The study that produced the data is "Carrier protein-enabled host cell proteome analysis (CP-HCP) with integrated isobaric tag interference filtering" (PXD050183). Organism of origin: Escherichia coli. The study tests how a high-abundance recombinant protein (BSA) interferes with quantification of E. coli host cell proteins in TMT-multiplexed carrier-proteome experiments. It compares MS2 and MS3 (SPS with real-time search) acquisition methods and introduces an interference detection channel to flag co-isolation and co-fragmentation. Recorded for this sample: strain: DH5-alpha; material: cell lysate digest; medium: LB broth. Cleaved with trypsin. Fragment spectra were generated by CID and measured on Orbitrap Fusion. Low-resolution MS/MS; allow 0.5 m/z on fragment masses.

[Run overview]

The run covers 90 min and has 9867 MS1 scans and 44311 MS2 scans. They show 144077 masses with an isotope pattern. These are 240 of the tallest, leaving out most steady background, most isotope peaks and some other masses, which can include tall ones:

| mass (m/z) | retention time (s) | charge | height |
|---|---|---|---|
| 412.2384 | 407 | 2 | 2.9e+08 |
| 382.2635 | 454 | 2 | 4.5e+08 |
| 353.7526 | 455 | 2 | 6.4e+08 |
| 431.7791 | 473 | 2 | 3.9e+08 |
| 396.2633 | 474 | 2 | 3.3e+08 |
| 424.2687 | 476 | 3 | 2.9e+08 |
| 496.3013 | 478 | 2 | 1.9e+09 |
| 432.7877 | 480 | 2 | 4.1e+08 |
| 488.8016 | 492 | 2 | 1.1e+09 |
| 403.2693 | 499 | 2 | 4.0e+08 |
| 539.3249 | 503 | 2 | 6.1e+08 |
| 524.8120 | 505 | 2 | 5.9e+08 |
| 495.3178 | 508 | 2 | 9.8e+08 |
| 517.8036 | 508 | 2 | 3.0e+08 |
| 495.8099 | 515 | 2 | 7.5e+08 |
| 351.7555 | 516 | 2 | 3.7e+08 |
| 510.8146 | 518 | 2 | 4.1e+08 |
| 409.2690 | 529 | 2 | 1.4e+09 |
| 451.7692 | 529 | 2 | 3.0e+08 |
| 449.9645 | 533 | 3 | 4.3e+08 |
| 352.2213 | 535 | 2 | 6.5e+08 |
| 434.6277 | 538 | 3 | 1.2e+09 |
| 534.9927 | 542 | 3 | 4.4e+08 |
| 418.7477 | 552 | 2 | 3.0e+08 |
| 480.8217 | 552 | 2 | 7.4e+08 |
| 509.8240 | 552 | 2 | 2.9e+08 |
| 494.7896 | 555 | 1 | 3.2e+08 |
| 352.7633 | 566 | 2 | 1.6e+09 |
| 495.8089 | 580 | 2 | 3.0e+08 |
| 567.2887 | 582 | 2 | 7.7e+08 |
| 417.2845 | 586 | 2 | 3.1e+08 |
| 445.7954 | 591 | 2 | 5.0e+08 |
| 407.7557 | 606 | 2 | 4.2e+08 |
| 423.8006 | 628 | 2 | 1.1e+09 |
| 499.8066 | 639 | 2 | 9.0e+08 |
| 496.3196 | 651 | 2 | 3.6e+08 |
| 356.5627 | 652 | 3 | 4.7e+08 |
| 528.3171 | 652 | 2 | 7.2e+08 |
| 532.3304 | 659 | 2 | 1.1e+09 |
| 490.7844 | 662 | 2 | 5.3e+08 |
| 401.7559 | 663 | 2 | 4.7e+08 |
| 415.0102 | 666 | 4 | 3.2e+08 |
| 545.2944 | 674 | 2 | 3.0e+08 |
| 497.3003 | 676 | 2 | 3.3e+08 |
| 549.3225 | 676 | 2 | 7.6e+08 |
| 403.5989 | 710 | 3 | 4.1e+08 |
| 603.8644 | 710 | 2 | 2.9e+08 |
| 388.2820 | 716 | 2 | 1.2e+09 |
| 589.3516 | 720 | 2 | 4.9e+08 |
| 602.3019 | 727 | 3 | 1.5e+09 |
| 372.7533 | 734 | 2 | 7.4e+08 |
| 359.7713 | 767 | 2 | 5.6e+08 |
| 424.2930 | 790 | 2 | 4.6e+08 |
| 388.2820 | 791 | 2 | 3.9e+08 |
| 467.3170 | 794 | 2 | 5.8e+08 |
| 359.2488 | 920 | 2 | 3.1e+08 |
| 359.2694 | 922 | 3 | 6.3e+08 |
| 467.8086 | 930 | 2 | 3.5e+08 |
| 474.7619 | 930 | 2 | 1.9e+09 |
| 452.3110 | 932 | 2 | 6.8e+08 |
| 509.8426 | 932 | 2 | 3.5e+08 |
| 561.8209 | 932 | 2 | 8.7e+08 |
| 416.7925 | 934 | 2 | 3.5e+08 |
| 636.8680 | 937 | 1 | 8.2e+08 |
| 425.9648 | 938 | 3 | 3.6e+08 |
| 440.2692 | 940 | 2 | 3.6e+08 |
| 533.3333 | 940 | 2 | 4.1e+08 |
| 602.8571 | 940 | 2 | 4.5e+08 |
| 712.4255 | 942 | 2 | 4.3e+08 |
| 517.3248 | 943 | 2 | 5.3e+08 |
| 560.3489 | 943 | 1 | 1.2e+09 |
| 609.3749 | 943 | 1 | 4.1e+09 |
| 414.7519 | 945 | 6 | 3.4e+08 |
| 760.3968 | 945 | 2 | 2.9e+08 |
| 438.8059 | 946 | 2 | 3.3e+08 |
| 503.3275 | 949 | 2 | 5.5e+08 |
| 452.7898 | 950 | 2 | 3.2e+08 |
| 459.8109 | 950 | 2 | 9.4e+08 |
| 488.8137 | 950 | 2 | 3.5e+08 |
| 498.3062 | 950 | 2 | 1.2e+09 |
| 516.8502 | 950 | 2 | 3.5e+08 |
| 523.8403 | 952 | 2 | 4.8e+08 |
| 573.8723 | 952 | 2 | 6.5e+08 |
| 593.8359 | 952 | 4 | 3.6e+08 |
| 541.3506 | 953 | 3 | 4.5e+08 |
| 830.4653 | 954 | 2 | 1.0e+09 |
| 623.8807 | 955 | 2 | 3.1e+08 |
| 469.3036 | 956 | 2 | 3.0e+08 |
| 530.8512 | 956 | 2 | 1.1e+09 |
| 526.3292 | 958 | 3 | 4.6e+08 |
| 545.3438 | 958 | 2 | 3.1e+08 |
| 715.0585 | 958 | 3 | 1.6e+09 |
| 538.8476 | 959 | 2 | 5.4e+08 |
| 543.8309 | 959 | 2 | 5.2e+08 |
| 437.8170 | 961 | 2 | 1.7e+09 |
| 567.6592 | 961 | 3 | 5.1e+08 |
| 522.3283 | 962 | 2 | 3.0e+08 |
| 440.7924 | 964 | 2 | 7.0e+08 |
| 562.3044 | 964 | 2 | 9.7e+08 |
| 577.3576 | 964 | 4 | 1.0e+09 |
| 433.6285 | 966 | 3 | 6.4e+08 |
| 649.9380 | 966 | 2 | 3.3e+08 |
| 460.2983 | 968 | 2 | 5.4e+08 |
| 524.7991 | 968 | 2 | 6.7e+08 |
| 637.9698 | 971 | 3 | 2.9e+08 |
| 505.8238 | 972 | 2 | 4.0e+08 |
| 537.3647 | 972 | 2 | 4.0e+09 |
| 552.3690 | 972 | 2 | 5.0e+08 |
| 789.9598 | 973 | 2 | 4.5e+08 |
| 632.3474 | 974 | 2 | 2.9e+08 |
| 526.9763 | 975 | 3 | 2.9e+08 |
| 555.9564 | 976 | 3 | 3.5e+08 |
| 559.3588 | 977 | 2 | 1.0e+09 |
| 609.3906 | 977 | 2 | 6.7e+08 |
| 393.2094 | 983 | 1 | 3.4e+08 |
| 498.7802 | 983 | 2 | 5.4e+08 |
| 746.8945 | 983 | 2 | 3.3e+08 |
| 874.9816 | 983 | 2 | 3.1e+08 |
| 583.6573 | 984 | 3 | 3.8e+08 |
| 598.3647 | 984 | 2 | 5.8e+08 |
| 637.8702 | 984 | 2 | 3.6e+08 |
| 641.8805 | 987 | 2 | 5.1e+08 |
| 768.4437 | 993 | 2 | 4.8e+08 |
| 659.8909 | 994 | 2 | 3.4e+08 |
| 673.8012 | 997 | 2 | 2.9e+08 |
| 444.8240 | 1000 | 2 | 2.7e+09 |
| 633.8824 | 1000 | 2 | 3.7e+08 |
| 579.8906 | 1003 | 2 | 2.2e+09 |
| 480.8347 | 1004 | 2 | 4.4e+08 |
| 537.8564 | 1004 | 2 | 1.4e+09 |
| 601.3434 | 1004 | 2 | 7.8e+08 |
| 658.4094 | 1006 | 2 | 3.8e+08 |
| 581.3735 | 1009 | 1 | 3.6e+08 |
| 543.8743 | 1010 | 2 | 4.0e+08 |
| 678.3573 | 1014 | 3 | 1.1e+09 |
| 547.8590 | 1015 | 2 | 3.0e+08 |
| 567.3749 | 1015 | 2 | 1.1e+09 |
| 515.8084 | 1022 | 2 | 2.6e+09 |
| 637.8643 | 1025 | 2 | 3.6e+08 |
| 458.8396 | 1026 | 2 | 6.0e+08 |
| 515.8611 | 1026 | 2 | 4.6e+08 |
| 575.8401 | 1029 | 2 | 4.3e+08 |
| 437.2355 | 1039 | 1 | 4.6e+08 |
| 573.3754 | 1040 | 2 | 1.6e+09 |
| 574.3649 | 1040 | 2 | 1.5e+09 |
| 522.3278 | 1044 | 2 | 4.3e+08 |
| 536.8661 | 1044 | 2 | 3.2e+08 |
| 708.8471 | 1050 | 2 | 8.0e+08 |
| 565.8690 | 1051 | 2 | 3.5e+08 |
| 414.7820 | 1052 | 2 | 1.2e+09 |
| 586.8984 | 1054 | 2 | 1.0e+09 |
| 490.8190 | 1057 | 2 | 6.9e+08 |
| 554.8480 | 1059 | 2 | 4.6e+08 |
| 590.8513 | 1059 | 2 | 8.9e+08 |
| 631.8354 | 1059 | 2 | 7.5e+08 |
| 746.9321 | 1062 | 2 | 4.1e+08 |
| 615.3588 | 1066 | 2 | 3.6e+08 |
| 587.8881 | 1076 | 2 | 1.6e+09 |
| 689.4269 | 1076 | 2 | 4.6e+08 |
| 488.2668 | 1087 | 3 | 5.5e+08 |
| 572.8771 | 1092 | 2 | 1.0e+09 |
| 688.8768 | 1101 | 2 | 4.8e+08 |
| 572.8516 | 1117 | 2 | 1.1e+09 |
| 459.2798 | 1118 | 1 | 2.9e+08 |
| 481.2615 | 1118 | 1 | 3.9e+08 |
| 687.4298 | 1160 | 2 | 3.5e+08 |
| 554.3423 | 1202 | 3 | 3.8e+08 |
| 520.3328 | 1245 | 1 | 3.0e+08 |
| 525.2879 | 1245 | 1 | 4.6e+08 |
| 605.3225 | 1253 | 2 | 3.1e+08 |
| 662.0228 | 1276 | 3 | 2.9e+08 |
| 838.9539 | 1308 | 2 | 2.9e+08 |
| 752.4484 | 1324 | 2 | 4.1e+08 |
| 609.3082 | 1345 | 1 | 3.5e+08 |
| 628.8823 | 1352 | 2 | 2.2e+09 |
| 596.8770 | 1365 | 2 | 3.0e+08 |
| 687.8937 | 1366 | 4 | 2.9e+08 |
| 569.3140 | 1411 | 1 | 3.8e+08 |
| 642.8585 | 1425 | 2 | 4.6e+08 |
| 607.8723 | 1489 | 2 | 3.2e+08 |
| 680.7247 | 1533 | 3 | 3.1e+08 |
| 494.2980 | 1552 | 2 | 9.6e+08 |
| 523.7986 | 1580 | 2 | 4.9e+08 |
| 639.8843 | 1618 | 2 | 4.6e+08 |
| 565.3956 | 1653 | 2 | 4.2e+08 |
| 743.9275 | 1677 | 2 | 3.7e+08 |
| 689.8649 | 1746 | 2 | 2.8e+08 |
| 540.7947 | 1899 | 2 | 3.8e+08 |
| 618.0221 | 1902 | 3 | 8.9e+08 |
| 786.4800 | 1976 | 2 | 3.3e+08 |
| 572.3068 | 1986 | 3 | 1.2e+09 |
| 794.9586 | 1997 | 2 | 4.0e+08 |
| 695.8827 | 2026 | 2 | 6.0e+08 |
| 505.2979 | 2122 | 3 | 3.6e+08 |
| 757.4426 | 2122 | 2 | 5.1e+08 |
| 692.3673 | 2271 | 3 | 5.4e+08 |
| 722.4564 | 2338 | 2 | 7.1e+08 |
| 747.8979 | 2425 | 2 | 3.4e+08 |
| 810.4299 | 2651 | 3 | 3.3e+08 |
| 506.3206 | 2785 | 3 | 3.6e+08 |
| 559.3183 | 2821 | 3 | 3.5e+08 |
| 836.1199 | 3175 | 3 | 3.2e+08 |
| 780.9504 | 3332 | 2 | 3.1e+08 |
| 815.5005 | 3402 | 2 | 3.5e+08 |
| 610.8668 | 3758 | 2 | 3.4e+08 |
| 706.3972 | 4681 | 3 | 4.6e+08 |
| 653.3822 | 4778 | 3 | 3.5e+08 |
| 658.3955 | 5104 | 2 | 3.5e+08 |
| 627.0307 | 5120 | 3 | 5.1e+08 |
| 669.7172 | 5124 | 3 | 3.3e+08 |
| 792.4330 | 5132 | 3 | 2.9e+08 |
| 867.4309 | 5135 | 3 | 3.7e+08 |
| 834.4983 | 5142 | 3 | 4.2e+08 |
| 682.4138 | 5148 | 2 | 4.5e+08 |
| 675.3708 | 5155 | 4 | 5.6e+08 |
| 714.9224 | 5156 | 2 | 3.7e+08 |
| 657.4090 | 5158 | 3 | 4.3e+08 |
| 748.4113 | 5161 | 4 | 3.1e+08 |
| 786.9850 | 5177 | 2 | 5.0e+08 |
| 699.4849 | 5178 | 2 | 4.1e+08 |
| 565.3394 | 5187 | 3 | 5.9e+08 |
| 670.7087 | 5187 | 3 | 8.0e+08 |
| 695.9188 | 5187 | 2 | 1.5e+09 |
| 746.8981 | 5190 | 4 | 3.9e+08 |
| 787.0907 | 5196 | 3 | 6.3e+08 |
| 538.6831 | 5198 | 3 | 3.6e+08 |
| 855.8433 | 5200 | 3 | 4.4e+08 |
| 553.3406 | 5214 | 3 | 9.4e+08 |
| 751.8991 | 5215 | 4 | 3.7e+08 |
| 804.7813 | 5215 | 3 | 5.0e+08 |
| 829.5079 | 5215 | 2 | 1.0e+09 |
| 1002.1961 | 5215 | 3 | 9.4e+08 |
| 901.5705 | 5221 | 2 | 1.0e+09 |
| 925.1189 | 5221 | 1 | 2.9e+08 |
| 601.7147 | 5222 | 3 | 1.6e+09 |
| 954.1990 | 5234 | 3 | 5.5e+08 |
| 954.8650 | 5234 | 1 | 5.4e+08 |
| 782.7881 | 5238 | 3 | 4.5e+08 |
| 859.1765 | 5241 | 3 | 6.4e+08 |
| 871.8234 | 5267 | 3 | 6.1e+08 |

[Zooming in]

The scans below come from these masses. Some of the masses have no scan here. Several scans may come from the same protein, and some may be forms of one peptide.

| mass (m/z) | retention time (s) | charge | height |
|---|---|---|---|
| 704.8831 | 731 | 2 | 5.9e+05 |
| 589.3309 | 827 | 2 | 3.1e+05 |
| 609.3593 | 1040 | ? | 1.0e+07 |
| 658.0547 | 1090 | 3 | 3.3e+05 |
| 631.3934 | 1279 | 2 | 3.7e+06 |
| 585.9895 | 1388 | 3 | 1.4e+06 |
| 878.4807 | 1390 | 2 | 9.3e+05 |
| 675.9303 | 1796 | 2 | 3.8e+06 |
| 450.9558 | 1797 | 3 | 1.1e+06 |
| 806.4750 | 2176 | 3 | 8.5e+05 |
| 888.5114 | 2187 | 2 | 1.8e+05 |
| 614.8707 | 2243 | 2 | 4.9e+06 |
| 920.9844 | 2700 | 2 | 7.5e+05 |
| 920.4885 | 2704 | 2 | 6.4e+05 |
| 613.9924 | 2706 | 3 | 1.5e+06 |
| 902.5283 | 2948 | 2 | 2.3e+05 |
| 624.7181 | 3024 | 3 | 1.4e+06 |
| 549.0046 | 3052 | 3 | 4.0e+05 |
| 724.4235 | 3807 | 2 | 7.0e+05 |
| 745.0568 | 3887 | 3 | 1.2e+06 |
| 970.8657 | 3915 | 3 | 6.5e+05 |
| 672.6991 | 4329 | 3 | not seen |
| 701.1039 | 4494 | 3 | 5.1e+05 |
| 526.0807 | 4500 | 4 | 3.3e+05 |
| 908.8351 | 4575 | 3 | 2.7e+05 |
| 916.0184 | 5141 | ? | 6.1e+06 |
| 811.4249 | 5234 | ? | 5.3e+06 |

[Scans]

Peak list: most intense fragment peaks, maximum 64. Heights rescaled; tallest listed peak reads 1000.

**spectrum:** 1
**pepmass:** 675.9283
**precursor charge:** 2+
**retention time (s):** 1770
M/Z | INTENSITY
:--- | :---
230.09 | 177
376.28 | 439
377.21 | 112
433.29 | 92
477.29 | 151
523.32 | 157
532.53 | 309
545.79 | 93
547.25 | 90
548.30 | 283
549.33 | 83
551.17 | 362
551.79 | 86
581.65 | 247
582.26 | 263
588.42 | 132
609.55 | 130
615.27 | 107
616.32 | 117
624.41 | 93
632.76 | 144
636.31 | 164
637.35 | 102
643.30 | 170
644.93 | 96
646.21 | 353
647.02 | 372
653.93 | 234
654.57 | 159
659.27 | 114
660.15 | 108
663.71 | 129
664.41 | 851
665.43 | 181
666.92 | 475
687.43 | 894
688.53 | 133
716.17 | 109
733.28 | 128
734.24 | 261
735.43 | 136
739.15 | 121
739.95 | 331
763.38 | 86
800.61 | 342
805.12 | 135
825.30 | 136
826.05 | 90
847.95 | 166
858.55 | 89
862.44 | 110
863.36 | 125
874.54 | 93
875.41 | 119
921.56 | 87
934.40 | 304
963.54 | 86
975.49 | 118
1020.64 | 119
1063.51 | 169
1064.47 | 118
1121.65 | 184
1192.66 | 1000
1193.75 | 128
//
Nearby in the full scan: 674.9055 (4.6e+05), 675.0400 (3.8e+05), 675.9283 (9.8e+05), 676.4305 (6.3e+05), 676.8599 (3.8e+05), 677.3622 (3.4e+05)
Match: (+229.16)-TGYLPITK(+229.16)
Match confidence: confident
Also possible: none
Ions assigned:
  376.28 y1
  377.21 y1 iso1
  477.29 y2
  523.32 a3
  551.17 b3
  664.41 b4
  665.43 b4 iso1
  666.92 precursor-18^2+
  687.43 y4
  688.53 y4 iso1
  800.61 y5
  874.54 b6
  963.54 y6
  975.49 b7
  1020.64 y7

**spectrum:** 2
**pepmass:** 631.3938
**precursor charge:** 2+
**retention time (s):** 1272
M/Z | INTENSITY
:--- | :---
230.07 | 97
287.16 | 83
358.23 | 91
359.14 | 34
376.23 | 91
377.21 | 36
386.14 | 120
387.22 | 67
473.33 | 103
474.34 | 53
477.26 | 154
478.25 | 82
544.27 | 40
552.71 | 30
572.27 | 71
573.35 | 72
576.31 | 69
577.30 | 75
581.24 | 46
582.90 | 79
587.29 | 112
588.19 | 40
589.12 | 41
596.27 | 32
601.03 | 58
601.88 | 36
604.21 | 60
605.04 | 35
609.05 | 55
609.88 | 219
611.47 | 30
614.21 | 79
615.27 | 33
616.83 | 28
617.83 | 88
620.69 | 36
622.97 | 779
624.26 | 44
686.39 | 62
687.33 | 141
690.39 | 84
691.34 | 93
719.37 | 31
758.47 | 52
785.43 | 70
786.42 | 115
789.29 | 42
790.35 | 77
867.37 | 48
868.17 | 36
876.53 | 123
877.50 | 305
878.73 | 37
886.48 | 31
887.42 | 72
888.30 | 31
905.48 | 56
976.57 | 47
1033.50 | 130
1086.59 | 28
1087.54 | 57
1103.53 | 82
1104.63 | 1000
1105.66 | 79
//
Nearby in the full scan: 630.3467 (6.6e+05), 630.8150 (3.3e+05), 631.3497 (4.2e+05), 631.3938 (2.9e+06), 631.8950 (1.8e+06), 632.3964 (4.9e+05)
Match: (+229.16)-GVWNVTK(+229.16)
Match confidence: confident
Also possible: none
Ions assigned:
  287.16 b1
  358.23 a2 or y1-18
  376.23 y1
  386.14 b2
  477.26 y2
  544.27 a3
  572.27 b3
  576.31 y3
  686.39 b4
  690.39 y4
  785.43 b5
  876.53 y5
  886.48 b6

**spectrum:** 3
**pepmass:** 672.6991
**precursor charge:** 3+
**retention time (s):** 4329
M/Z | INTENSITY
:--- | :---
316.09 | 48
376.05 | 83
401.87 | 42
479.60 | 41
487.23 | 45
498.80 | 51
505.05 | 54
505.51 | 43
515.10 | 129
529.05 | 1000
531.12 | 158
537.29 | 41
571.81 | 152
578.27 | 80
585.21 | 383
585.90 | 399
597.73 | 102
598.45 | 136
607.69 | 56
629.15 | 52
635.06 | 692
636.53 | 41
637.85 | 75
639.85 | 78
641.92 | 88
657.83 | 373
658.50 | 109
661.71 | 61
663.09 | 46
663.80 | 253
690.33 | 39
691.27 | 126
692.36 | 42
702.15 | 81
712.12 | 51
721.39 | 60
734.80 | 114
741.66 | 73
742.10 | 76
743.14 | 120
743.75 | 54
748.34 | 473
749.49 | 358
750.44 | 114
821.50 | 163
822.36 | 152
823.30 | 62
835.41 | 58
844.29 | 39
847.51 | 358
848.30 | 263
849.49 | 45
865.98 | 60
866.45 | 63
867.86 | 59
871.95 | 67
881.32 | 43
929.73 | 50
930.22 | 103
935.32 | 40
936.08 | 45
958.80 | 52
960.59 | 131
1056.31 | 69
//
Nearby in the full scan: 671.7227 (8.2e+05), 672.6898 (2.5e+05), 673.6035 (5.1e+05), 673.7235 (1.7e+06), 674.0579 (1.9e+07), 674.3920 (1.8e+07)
Match: (+229.16)-WDQYPHIVGWEK(+229.16)
Match confidence: confident
Also possible: none
Ions assigned:
  376.05 y1
  487.23 y2-18
  529.05 b6^2+
  531.12 b2
  585.21 b7^2+
  597.73 y8^2+
  635.06 b8^2+
  663.80 b9^2+
  691.27 y3
  692.36 y3 iso1
  748.34 y4
  847.51 y5
  960.59 y6

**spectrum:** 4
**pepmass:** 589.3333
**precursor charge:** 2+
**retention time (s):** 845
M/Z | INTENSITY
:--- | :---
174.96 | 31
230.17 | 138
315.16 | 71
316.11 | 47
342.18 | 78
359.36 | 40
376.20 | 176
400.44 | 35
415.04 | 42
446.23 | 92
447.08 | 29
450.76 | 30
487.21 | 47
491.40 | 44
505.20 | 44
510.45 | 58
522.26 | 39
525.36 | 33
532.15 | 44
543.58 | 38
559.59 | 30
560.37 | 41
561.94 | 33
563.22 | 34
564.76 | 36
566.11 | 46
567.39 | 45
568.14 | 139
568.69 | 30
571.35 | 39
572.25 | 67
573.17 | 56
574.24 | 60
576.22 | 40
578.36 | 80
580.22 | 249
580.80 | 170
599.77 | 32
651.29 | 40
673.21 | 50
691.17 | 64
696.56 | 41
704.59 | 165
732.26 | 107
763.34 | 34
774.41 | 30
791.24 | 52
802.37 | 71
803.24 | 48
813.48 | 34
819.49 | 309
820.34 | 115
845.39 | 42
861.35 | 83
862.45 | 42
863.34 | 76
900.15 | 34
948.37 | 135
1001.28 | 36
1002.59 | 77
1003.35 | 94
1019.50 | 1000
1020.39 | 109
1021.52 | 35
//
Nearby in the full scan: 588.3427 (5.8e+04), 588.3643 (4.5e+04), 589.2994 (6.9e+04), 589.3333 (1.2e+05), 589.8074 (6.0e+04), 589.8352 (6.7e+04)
Match: (+229.16)-GQYLQPSR
Match confidence: confident
Also possible: none
Ions assigned:
  174.96 y1
  342.18 y3-17
  446.23 y7^2+
  487.21 y4
  560.37 b3-18
  578.36 b3
  580.22 precursor-18^2+
  763.34 y6
  802.37 b5-17
  803.24 b5-17 iso1
  819.49 b5
  820.34 b5 iso1
  1003.35 b7

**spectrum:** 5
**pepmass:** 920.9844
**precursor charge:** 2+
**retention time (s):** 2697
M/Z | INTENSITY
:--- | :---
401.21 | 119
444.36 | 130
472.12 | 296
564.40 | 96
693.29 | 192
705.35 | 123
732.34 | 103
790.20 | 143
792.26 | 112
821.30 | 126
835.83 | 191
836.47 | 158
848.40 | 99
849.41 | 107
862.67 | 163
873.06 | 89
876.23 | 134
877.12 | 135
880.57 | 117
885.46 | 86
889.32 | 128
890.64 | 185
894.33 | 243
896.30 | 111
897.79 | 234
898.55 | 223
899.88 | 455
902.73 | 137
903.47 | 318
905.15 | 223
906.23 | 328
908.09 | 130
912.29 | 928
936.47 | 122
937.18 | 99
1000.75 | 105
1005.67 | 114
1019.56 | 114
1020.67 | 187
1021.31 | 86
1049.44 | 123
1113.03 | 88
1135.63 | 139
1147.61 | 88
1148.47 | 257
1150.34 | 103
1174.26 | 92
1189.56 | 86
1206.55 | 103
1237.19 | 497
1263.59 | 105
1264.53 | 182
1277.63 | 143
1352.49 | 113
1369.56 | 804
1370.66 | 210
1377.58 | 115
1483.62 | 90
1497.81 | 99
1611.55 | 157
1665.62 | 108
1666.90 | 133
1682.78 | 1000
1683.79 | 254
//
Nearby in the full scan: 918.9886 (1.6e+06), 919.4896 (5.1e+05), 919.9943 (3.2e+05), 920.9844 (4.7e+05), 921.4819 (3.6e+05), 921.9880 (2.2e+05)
Match: (+229.16)-GNYEQN(+0.98)LSAGIAAFR
Match confidence: fairly confident
Also possible: none
Ions assigned:
  401.21 b2
  564.40 b3
  693.29 b4
  705.35 y7
  792.26 y8
  821.30 b5
  912.29 precursor-18^2+
  936.47 b6
  1020.67 y10
  1049.44 b7
  1148.47 y11
  1189.56 b9-18
  1264.53 b10
  1277.63 y12
  1377.58 b11
  1666.90 b14

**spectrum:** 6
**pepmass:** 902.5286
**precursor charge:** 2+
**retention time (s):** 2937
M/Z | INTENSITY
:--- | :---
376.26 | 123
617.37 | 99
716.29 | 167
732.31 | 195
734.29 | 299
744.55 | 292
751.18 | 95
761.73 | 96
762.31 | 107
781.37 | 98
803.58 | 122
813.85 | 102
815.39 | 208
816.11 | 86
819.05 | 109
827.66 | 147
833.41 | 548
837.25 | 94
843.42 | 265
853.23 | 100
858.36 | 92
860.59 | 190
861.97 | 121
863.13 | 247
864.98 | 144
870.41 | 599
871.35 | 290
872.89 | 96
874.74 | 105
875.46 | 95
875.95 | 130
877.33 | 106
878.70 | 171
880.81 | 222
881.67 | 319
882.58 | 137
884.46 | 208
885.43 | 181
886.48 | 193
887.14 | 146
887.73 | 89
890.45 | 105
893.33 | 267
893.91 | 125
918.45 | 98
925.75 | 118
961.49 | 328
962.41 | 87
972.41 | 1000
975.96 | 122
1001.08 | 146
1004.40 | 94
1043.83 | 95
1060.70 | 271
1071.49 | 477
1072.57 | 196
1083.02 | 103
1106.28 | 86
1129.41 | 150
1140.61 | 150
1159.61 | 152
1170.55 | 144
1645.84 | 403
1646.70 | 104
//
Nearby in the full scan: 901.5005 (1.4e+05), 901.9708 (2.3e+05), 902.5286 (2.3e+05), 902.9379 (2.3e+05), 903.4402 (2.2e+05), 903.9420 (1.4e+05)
Match: (+229.16)-AENTVVTGAGWLK(+229.16)
Match confidence: confident
Also possible: none
Ions assigned:
  376.26 y1
  617.37 a4
  716.29 a5
  732.31 y4
  744.55 b5
  803.58 y5
  843.42 b6
  860.59 y6
  893.33 precursor-18^2+
  961.49 y7
  962.41 y7 iso1
  1060.70 y8
  1129.41 b10
  1159.61 y9

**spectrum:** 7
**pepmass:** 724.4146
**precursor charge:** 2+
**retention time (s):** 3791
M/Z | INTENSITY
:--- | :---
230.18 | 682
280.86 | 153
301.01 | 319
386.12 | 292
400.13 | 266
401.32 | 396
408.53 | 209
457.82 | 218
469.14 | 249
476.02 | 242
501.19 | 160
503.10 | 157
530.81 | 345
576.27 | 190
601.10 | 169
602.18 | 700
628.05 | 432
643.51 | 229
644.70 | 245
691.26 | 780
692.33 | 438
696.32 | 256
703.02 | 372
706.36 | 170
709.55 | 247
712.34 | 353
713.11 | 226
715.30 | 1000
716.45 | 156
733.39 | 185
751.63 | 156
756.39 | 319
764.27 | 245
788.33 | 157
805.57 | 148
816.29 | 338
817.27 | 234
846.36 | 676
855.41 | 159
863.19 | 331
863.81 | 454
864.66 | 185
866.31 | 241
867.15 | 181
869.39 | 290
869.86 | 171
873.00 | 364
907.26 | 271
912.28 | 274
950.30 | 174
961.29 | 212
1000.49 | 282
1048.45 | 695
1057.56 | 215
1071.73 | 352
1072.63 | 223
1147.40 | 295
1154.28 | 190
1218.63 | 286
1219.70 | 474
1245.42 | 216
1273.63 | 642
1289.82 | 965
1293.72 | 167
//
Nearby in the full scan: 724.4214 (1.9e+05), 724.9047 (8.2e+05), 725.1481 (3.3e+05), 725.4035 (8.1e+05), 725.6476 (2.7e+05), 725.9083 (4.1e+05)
Match: (+229.16)-AVMALTALASDR
Match confidence: confident
Also possible: none
Ions assigned:
  301.01 b1
  400.13 b2
  503.10 a3
  602.18 b4
  733.39 y7
  816.29 b6
  846.36 y8
  869.39 b7-18
  1000.49 b8
  1048.45 y10
  1071.73 b9
  1072.63 b9 iso1
  1147.40 y11
  1273.63 b11

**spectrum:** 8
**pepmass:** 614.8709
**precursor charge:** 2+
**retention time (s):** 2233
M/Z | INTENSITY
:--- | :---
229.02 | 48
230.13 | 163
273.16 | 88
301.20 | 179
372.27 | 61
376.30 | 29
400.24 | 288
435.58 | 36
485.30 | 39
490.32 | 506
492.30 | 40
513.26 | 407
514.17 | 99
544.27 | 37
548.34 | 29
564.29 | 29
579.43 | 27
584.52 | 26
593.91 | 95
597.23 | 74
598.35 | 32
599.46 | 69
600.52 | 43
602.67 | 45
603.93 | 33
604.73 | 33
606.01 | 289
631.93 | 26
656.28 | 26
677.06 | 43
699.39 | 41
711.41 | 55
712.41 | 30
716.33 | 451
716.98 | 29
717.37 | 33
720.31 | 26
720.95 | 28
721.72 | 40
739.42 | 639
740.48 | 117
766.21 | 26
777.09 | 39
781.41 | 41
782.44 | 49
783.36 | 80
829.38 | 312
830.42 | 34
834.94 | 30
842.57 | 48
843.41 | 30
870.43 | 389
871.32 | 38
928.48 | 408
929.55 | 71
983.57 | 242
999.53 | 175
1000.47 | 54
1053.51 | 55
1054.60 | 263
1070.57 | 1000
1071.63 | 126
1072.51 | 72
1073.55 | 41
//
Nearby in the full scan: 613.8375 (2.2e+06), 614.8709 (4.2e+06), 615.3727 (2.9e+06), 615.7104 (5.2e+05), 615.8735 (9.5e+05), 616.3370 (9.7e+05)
Match: (+229.16)-AVLPEMIAR
Match confidence: confident
Also possible: none
Ions assigned:
  229.02 y2-17
  273.16 a1
  301.20 b1
  372.27 a2
  400.24 b2
  485.30 a3
  490.32 y4
  513.26 b3
  514.17 b3 iso1
  606.01 precursor-18^2+
  699.39 y6-17
  711.41 a5
  716.33 y6
  739.42 b5
  740.48 b5 iso1
  829.38 y7
  830.42 y7 iso1
  870.43 b6
  871.32 b6 iso1
  928.48 y8
  929.55 y8 iso1
  983.57 b7
  1054.60 b8

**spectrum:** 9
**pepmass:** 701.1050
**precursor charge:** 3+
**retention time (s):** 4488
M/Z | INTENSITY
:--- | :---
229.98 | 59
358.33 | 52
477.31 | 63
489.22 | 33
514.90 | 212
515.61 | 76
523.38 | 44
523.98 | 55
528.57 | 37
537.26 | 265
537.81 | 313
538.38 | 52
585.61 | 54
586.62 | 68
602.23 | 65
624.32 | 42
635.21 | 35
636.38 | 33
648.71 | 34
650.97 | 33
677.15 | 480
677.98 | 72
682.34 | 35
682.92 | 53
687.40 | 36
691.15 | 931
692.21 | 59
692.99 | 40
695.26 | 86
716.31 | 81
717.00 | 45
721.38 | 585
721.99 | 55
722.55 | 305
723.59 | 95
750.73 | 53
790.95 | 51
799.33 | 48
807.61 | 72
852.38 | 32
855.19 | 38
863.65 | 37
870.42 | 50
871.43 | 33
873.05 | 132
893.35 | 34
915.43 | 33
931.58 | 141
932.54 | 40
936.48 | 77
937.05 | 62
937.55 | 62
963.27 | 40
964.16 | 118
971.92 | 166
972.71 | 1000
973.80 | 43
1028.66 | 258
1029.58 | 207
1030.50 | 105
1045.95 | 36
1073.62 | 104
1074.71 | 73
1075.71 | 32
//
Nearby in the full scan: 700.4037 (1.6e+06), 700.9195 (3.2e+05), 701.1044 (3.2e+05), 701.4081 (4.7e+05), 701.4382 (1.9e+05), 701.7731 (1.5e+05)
Match: (+229.16)-QMLNK(+229.16)PPLPFTK(+229.16)
Match confidence: confident
Also possible: none
Ions assigned:
  477.31 y2
  489.22 b2
  514.90 y7^2+
  537.81 b5^2+
  602.23 b3
  624.32 y3
  691.15 b8^2+
  695.26 precursor-18^3+
  716.31 b4
  721.38 y4
  931.58 y6
  932.54 y6 iso1
  1028.66 y7
  1029.58 y7 iso1
  1073.62 b5
  1074.71 b5 iso1

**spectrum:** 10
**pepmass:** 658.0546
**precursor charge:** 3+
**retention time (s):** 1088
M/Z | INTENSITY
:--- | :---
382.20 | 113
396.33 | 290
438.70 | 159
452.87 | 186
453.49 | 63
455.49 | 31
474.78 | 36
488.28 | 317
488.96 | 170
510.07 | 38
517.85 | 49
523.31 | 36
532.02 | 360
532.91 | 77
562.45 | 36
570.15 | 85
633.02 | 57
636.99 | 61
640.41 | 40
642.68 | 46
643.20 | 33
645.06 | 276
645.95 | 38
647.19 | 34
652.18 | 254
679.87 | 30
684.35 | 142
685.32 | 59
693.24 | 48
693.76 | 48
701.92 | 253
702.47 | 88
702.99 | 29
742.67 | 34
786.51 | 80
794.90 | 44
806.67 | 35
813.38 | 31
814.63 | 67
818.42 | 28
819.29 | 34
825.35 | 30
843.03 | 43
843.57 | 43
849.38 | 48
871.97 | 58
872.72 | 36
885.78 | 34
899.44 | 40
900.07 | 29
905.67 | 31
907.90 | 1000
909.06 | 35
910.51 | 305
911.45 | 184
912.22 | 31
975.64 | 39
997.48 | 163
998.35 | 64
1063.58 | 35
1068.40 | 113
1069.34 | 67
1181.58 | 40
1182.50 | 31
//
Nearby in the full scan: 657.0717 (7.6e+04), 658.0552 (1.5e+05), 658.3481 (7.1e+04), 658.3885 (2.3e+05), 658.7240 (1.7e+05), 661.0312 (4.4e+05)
Match: (+229.16)-K(+229.16)GFLASPENPQGIR
Match confidence: confident
Also possible: none
Ions assigned:
  396.33 b3^2+
  452.87 b4^2+
  488.28 b5^2+
  532.02 b6^2+
  570.15 y5
  645.06 b8^2+
  652.18 precursor-18^3+
  684.35 y6
  685.32 y6 iso1
  701.92 b9^2+
  813.38 y7
  814.63 b11^2+
  843.03 b12^2+
  910.51 y8
  911.45 y8 iso1
  975.64 b5
  997.48 y9
  998.35 y9 iso1
  1068.40 y10
  1069.34 y10 iso1
  1181.58 y11
  1182.50 y11 iso1

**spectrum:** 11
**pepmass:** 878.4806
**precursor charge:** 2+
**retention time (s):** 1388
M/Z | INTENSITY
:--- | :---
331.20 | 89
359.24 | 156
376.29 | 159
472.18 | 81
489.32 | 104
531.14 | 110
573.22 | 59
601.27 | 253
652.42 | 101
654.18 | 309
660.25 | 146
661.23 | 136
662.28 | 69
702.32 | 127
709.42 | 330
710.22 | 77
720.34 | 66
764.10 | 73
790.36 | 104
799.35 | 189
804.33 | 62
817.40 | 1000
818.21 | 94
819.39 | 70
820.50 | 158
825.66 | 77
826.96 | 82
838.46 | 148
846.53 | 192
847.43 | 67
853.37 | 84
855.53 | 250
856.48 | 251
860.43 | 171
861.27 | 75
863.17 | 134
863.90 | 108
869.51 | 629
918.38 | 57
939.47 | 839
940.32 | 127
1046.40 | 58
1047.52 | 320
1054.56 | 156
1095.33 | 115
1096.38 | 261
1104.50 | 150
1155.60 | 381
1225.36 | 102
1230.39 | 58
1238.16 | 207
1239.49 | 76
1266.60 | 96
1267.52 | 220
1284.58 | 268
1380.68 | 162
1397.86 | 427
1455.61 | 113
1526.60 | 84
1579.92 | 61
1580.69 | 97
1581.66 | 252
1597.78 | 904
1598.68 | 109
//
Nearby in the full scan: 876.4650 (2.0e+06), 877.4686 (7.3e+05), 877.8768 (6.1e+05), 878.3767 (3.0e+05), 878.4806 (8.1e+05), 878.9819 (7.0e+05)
Match: (+229.16)-EIETDTEGYLK(+229.16)
Match confidence: confident
Also possible: none
Ions assigned:
  331.20 a1
  359.24 b1
  376.29 y1
  472.18 b2
  489.32 y2
  573.22 a3
  601.27 b3
  652.42 y3
  702.32 b4
  709.42 y4
  710.22 y4 iso1
  799.35 b5-18
  817.40 b5
  818.21 b5 iso1
  820.50 y5-18
  838.46 y5
  869.51 precursor-18^2+
  918.38 b6
  939.47 y6
  940.32 y6 iso1
  1047.52 b7
  1054.56 y7
  1104.50 b8
  1155.60 y8
  1239.49 a9
  1266.60 y9-18
  1267.52 b9
  1284.58 y9
  1380.68 b10
  1397.86 y10

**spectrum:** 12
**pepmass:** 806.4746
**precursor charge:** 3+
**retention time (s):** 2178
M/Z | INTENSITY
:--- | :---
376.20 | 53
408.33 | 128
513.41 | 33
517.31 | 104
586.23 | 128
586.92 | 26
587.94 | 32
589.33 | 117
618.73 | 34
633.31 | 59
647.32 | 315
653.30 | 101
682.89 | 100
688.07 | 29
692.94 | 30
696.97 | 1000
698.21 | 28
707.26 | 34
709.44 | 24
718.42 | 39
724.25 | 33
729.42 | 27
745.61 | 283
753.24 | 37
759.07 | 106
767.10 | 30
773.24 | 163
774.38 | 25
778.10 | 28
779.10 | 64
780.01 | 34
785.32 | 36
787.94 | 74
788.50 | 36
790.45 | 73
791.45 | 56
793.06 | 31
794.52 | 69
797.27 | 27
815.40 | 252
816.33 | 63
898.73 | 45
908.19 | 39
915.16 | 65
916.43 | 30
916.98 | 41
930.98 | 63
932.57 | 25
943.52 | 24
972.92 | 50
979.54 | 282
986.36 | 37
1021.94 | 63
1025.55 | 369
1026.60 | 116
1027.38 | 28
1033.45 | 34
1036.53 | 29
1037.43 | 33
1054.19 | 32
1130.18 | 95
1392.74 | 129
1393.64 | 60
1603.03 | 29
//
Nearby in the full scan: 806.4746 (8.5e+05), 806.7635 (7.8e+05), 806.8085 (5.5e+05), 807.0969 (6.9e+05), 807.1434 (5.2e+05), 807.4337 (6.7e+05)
Match: (+229.16)-TDK(+229.16)ETPYVPIPEGGVK(+229.16)
Match confidence: confident
Also possible: none
Ions assigned:
  376.20 y1
  408.33 y6^2+
  513.41 y8^2+
  517.31 b5^2+
  589.33 y4
  647.32 b7^2+
  692.94 y11^2+
  696.97 b8^2+
  718.42 y5
  745.61 b9^2+
  815.40 y6
  816.33 y6 iso1
  915.16 b12^2+
  932.57 b4
  943.52 b13^2+
  1025.55 y8
  1026.60 y8 iso1
  1033.45 b5
  1392.74 b8
  1393.64 b8 iso1

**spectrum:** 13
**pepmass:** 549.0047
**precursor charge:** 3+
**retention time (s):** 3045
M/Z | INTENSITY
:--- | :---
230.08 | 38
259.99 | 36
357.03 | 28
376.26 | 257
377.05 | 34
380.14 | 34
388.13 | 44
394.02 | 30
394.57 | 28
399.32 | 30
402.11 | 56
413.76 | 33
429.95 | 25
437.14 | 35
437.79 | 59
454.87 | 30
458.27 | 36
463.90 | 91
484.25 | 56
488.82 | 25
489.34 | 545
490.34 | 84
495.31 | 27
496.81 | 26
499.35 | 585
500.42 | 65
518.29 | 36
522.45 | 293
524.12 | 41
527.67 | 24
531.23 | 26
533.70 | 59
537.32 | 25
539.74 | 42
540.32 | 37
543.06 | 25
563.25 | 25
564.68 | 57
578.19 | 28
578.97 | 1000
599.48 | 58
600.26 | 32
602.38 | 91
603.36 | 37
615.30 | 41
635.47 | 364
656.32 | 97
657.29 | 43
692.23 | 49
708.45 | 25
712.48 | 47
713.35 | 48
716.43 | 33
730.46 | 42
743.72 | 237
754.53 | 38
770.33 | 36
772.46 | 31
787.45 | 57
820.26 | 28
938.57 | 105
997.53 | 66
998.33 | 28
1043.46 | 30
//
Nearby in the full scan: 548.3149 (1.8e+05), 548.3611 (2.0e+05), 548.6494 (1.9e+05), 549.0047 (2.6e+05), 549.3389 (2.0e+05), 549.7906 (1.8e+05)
Match: (+229.16)-AGAAGVMQQIIK(+229.16)
Match confidence: confident
Also possible: none
Ions assigned:
  376.26 y1
  458.27 b8^2+
  489.34 y2
  490.34 y2 iso1
  495.31 y6^2+
  522.45 b9^2+
  578.97 b10^2+
  602.38 y3
  603.36 y3 iso1
  635.47 b11^2+
  656.32 b6
  657.29 b6 iso1
  712.48 y4-18
  730.46 y4
  787.45 b7
  1043.46 b9

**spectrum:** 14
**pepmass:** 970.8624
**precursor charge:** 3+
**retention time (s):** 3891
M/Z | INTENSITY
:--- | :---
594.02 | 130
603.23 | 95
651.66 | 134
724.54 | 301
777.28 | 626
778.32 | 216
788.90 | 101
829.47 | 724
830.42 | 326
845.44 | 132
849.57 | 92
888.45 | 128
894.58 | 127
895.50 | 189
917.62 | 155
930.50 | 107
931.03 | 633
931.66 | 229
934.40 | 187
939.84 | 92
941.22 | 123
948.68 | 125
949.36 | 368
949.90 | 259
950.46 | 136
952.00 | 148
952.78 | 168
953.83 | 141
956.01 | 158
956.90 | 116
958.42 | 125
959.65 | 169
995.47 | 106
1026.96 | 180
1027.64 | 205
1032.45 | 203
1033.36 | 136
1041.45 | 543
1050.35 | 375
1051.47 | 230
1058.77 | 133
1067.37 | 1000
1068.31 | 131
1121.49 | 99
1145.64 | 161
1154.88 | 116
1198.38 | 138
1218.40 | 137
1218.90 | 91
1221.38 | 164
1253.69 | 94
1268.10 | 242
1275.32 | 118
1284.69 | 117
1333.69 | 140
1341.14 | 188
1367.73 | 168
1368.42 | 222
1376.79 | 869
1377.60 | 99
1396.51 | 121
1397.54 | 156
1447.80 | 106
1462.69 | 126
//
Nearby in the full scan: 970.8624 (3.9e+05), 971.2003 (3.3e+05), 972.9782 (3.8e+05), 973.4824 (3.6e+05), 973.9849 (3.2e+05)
Match: (+229.16)-NNGFDGTDAVLEFNK(+229.16)PEQVK(+229.16) isolated at M+1
Match confidence: leaning
Also possible: (+229.16)-NN(+0.98)GFDGTDAVLEFNK(+229.16)PEQVK(+229.16), doubtful; (+229.16)-NNGFDGTDAVLEFN(+0.98)K(+229.16)PEQVK(+229.16), doubtful
The extra dalton could be deamidation or an isotope peak.
Ions assigned, assuming the first:
  594.02 y6^2+
  603.23 y3
  724.54 y8^2+
  777.28 b5
  778.32 b5 iso1
  829.47 y5
  830.42 y5 iso1
  845.44 y10^2+
  931.03 y12^2+
  1041.45 b15^2+
  1050.35 b8
  1051.47 b8 iso1
  1067.37 y15^2+
  1121.49 b9
  1198.38 y17^2+
  1333.69 b11
  1447.80 y8
  1462.69 b12

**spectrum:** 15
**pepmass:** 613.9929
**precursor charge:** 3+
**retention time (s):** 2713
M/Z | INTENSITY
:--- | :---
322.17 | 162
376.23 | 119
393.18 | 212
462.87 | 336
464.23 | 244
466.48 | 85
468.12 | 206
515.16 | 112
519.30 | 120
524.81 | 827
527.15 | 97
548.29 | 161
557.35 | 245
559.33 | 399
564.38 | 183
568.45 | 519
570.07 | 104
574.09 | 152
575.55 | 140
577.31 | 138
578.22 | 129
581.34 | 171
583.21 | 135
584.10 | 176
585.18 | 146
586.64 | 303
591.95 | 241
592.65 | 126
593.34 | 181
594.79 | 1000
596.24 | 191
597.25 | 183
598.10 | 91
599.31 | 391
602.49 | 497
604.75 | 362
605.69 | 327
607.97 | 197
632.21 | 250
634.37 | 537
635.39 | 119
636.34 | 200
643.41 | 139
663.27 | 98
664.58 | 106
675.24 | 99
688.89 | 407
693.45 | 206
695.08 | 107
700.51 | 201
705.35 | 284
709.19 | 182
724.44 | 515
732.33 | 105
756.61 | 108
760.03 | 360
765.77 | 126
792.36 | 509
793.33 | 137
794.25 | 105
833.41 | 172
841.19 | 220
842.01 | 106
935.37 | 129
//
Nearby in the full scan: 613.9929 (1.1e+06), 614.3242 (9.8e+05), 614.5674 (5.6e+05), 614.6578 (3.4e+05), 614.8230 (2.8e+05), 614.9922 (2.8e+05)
Match: (+229.16)-GNYEQNLSAGIAAFR
Match confidence: confident
Also possible: none
Ions assigned:
  322.17 y2
  393.18 y3
  464.23 y4
  524.81 b7^2+
  559.33 y5-18 or b8-18^2+
  568.45 b8^2+
  577.31 y5
  594.79 b9-18^2+
  632.21 b10^2+
  634.37 y6
  635.39 y6 iso1
  688.89 b11^2+
  705.35 y7
  724.44 b12^2+
  760.03 b13^2+
  792.36 y8
  793.33 y8 iso1
  833.41 b14^2+
  935.37 b6

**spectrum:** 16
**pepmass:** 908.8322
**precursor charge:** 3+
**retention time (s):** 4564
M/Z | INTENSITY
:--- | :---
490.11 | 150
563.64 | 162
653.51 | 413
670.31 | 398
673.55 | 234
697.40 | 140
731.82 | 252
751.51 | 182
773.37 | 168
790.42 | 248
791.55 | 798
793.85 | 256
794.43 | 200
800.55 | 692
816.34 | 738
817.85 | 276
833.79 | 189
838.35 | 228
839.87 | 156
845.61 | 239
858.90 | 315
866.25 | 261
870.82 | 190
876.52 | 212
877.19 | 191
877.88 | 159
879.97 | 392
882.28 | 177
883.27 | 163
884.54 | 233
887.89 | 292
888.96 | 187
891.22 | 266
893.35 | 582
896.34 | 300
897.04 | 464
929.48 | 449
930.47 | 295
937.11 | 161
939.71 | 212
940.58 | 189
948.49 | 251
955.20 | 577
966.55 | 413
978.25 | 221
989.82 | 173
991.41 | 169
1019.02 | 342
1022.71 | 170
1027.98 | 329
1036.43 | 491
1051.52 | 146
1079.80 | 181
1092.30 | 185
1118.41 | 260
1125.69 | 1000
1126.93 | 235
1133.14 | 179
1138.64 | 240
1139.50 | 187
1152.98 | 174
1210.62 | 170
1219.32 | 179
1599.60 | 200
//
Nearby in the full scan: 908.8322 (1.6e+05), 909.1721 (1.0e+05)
Match: (+229.16)-TGHLLSQPFNSSTPVLYYNK(+229.16)
Match confidence: fairly confident
Also possible: none
Ions assigned:
  653.51 y3
  697.40 b11-18^2+
  751.51 b5
  791.55 b13-18^2+
  800.55 b13^2+
  816.34 y4
  838.35 b6
  879.97 y13^2+
  929.48 y5
  930.47 y5 iso1
  948.49 b7-18
  955.20 b16^2+
  966.55 b7
  1036.43 b17^2+
  1118.41 b18^2+
  1125.69 y7
  1210.62 b9

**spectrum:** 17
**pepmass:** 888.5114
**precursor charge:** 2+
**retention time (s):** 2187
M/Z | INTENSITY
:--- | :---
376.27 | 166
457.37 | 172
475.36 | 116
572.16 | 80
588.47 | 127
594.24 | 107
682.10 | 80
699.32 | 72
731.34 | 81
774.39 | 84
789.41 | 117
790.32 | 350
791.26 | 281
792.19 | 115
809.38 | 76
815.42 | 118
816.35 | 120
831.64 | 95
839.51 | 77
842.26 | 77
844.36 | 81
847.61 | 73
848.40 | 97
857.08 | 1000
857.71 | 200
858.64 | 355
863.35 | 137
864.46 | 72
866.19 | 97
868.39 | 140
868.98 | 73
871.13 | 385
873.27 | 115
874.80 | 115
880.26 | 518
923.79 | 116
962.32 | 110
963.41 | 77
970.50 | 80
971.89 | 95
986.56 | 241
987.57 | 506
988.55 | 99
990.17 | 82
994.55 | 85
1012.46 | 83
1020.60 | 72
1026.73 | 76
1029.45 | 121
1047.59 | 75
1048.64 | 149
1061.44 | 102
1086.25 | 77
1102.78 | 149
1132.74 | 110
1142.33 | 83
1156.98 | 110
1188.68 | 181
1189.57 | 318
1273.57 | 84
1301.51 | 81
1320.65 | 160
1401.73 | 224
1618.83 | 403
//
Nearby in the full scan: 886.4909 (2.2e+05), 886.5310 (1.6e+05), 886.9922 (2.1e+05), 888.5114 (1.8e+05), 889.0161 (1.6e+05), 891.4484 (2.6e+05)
Match: (+229.16)-NLMSDGNVQIVK(+229.16)
Match confidence: confident
Also possible: none
Ions assigned:
  376.27 y1
  457.37 b2 or y2-18
  475.36 y2
  588.47 y3 or b3
  699.32 y4-17
  790.32 b5
  815.42 y5
  847.61 b6
  986.56 y7
  1188.68 y9 or b9

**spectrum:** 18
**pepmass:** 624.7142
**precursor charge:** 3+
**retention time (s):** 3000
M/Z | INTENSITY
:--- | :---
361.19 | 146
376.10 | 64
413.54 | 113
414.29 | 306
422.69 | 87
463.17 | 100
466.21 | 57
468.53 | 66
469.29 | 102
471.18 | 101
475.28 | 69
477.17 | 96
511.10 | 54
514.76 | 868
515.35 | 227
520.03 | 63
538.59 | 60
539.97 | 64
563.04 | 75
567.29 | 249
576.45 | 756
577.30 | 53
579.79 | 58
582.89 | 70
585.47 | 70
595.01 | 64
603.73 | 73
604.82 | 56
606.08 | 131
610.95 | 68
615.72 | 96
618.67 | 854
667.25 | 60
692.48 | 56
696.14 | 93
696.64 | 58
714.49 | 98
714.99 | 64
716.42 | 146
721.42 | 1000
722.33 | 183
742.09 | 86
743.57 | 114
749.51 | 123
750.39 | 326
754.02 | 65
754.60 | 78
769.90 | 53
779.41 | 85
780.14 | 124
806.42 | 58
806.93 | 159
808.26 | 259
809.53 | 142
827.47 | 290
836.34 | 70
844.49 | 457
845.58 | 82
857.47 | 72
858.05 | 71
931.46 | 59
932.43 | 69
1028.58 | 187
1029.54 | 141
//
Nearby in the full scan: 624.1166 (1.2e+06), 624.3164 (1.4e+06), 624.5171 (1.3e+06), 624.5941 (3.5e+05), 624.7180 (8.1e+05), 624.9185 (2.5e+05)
Relative to scan 9, this peptide measures about 229.17 Da lighter. The peaks in common include that scan's y2, y4, y6, y7 and y7^2+. Moved by the same mass, divided by the ion's charge: that scan's b5 to 844.49, b8^2+ to 576.45.
Match: QMLNK(+229.16)PPLPFTK(+229.16)
Match confidence: confident
Also possible: none
Ions assigned:
  361.19 y4^2+
  422.69 b5^2+
  466.21 y6^2+
  469.29 b4-18
  471.18 b6^2+
  477.17 y2
  514.76 y7^2+
  567.29 b8-18^2+
  576.45 b8^2+
  618.67 precursor-18^3+
  721.42 y4
  722.33 y4 iso1
  750.39 y9^2+
  806.93 y10^2+
  827.47 b5-17
  844.49 b5
  845.58 b5 iso1
  931.46 y6
  1028.58 y7
  1029.54 y7 iso1

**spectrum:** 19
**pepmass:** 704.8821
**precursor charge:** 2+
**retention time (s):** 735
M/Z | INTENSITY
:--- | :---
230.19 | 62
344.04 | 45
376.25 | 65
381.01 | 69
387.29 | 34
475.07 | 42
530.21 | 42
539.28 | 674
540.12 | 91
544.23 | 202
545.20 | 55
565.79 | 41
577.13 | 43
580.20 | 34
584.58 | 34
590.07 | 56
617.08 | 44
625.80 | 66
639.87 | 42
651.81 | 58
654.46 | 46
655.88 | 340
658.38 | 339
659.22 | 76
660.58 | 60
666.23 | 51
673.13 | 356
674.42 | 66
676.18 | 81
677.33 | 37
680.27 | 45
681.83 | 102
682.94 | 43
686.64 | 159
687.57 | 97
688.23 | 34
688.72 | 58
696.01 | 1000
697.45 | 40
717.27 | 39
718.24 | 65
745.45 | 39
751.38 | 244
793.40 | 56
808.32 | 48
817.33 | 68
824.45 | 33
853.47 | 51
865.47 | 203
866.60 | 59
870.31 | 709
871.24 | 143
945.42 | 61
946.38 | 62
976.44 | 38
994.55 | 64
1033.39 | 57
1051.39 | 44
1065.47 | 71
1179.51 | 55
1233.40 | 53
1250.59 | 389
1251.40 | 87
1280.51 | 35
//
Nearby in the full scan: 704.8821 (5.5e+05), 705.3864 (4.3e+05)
Match: (+229.16)-NAENPDYK(+229.16)
Match confidence: confident
Also possible: none
Ions assigned:
  344.04 b1
  376.25 y1
  387.29 a2
  539.28 y2
  540.12 y2 iso1
  544.23 b3
  545.20 b3 iso1
  654.46 y3
  658.38 b4
  659.22 b4 iso1
  696.01 precursor-18^2+
  751.38 y4
  865.47 y5
  866.60 y5 iso1
  870.31 b6
  871.24 b6 iso1
  976.44 y6-18
  994.55 y6
  1033.39 b7
  1065.47 y7

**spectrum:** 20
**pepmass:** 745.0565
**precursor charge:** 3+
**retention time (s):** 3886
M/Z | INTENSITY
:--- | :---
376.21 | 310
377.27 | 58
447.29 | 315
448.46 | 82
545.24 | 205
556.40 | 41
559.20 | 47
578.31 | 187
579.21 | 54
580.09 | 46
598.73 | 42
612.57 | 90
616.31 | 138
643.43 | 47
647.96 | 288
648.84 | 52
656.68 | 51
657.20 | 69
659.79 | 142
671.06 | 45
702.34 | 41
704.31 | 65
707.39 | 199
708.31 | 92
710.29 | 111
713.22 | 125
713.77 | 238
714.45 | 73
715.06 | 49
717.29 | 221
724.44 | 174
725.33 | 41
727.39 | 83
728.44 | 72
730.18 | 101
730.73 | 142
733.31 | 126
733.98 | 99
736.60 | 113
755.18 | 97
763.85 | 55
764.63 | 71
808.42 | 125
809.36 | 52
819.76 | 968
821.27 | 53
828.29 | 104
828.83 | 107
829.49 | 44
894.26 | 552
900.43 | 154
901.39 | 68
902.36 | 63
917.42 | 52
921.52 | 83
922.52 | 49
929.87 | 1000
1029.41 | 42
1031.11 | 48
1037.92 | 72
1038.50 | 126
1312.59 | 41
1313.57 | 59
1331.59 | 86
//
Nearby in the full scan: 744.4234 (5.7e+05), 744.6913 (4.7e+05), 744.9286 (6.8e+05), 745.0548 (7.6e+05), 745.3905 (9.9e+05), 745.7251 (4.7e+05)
Match: (+229.16)-QSNPEDPESVLTEMAK(+229.16)
Match confidence: confident
Also possible: none
Ions assigned:
  376.21 y1
  377.27 y1 iso1
  447.29 y2
  448.46 y2 iso1
  559.20 b3
  578.31 y3
  579.21 y3 iso1
  647.96 b10-18^2+
  704.31 b11-18^2+
  707.39 y4
  708.31 y4 iso1
  713.77 b11^2+
  763.85 b12^2+
  808.42 y5
  809.36 y5 iso1
  819.76 b13-18^2+
  828.29 b13^2+
  894.26 b14^2+
  900.43 b6
  901.39 b6 iso1
  921.52 y6
  922.52 y6 iso1
  929.87 b15^2+
  1312.59 b10

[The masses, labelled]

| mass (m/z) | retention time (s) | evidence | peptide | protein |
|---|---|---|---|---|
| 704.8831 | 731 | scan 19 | (+229.16)-NAENPDYK(+229.16) | ugpB |
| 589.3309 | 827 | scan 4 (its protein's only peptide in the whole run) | (+229.16)-GQYLQPSR | lipA (rests on one peptide) |
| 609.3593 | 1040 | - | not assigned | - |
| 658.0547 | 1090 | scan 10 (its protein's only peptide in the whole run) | (+229.16)-K(+229.16)GFLASPENPQGIR | bisC (rests on one peptide) |
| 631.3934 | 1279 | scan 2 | (+229.16)-GVWNVTK(+229.16) | ucpA |
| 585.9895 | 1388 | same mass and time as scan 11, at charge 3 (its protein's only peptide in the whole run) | (+229.16)-EIETDTEGYLK(+229.16) | tusE (rests on one peptide) |
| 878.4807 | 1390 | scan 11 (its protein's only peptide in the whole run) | (+229.16)-EIETDTEGYLK(+229.16) | tusE (rests on one peptide) |
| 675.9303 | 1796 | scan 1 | (+229.16)-TGYLPITK(+229.16) | ugpB |
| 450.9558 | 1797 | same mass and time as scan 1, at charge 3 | (+229.16)-TGYLPITK(+229.16) | ugpB |
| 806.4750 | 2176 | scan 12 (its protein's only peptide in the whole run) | (+229.16)-TDK(+229.16)ETPYVPIPEGGVK(+229.16) | btsT (rests on one peptide) |
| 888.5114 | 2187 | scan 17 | (+229.16)-NLMSDGNVQIVK(+229.16) | ydhQ |
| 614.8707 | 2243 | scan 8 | (+229.16)-AVLPEMIAR | ucpA |
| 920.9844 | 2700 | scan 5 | (+229.16)-GNYEQN(+0.98)LSAGIAAFR | ugpB |
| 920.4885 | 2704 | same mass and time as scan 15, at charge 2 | (+229.16)-GNYEQNLSAGIAAFR | ugpB |
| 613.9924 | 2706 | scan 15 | (+229.16)-GNYEQNLSAGIAAFR | ugpB |
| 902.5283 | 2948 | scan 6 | (+229.16)-AENTVVTGAGWLK(+229.16) | ydhQ |
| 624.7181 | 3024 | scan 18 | QMLNK(+229.16)PPLPFTK(+229.16) | ugpB |
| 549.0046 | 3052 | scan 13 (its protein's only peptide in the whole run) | (+229.16)-AGAAGVMQQIIK(+229.16) | rlmD (rests on one peptide) |
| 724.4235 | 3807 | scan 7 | (+229.16)-AVMALTALASDR | ybfF |
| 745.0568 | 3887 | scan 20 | (+229.16)-QSNPEDPESVLTEMAK(+229.16) | ucpA |
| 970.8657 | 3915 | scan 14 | (+229.16)-NNGFDGTDAVLEFNK(+229.16)PEQVK(+229.16) isolated at M+1 (uncertain) | ugpB |
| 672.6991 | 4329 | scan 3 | (+229.16)-WDQYPHIVGWEK(+229.16) | ybfF |
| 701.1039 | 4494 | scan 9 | (+229.16)-QMLNK(+229.16)PPLPFTK(+229.16) | ugpB |
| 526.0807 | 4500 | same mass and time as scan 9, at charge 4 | (+229.16)-QMLNK(+229.16)PPLPFTK(+229.16) | ugpB |
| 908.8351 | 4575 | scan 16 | (+229.16)-TGHLLSQPFNSSTPVLYYNK(+229.16) | ugpB |
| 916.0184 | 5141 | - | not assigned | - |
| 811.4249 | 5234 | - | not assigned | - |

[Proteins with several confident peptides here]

- Scans 1, 5, 9, 14, 15, 16, 18 and 19: 6 peptides of sn-glycerol-3-phosphate-binding periplasmic protein UgpB (ugpB, P0AG81). These scans cover residues 49-56, 63-77, 133-152, 213-232, 344-351 and 375-386 of its 438 residues.
- Scans 2, 8 and 20: 3 peptides of Oxidoreductase UcpA (ucpA, Q8XBJ4). These scans cover residues 116-131 and 199-214 of its 263 residues.
- Scans 3 and 7: 2 peptides of Esterase YbfF (ybfF, P75736). These scans cover residues 94-105 and 179-190 of its 254 residues.
- Scans 6 and 17: 2 peptides of Uncharacterized protein YdhQ (ydhQ, Q8X621). These scans cover residues 7-18 and 41-53 of its 418 residues.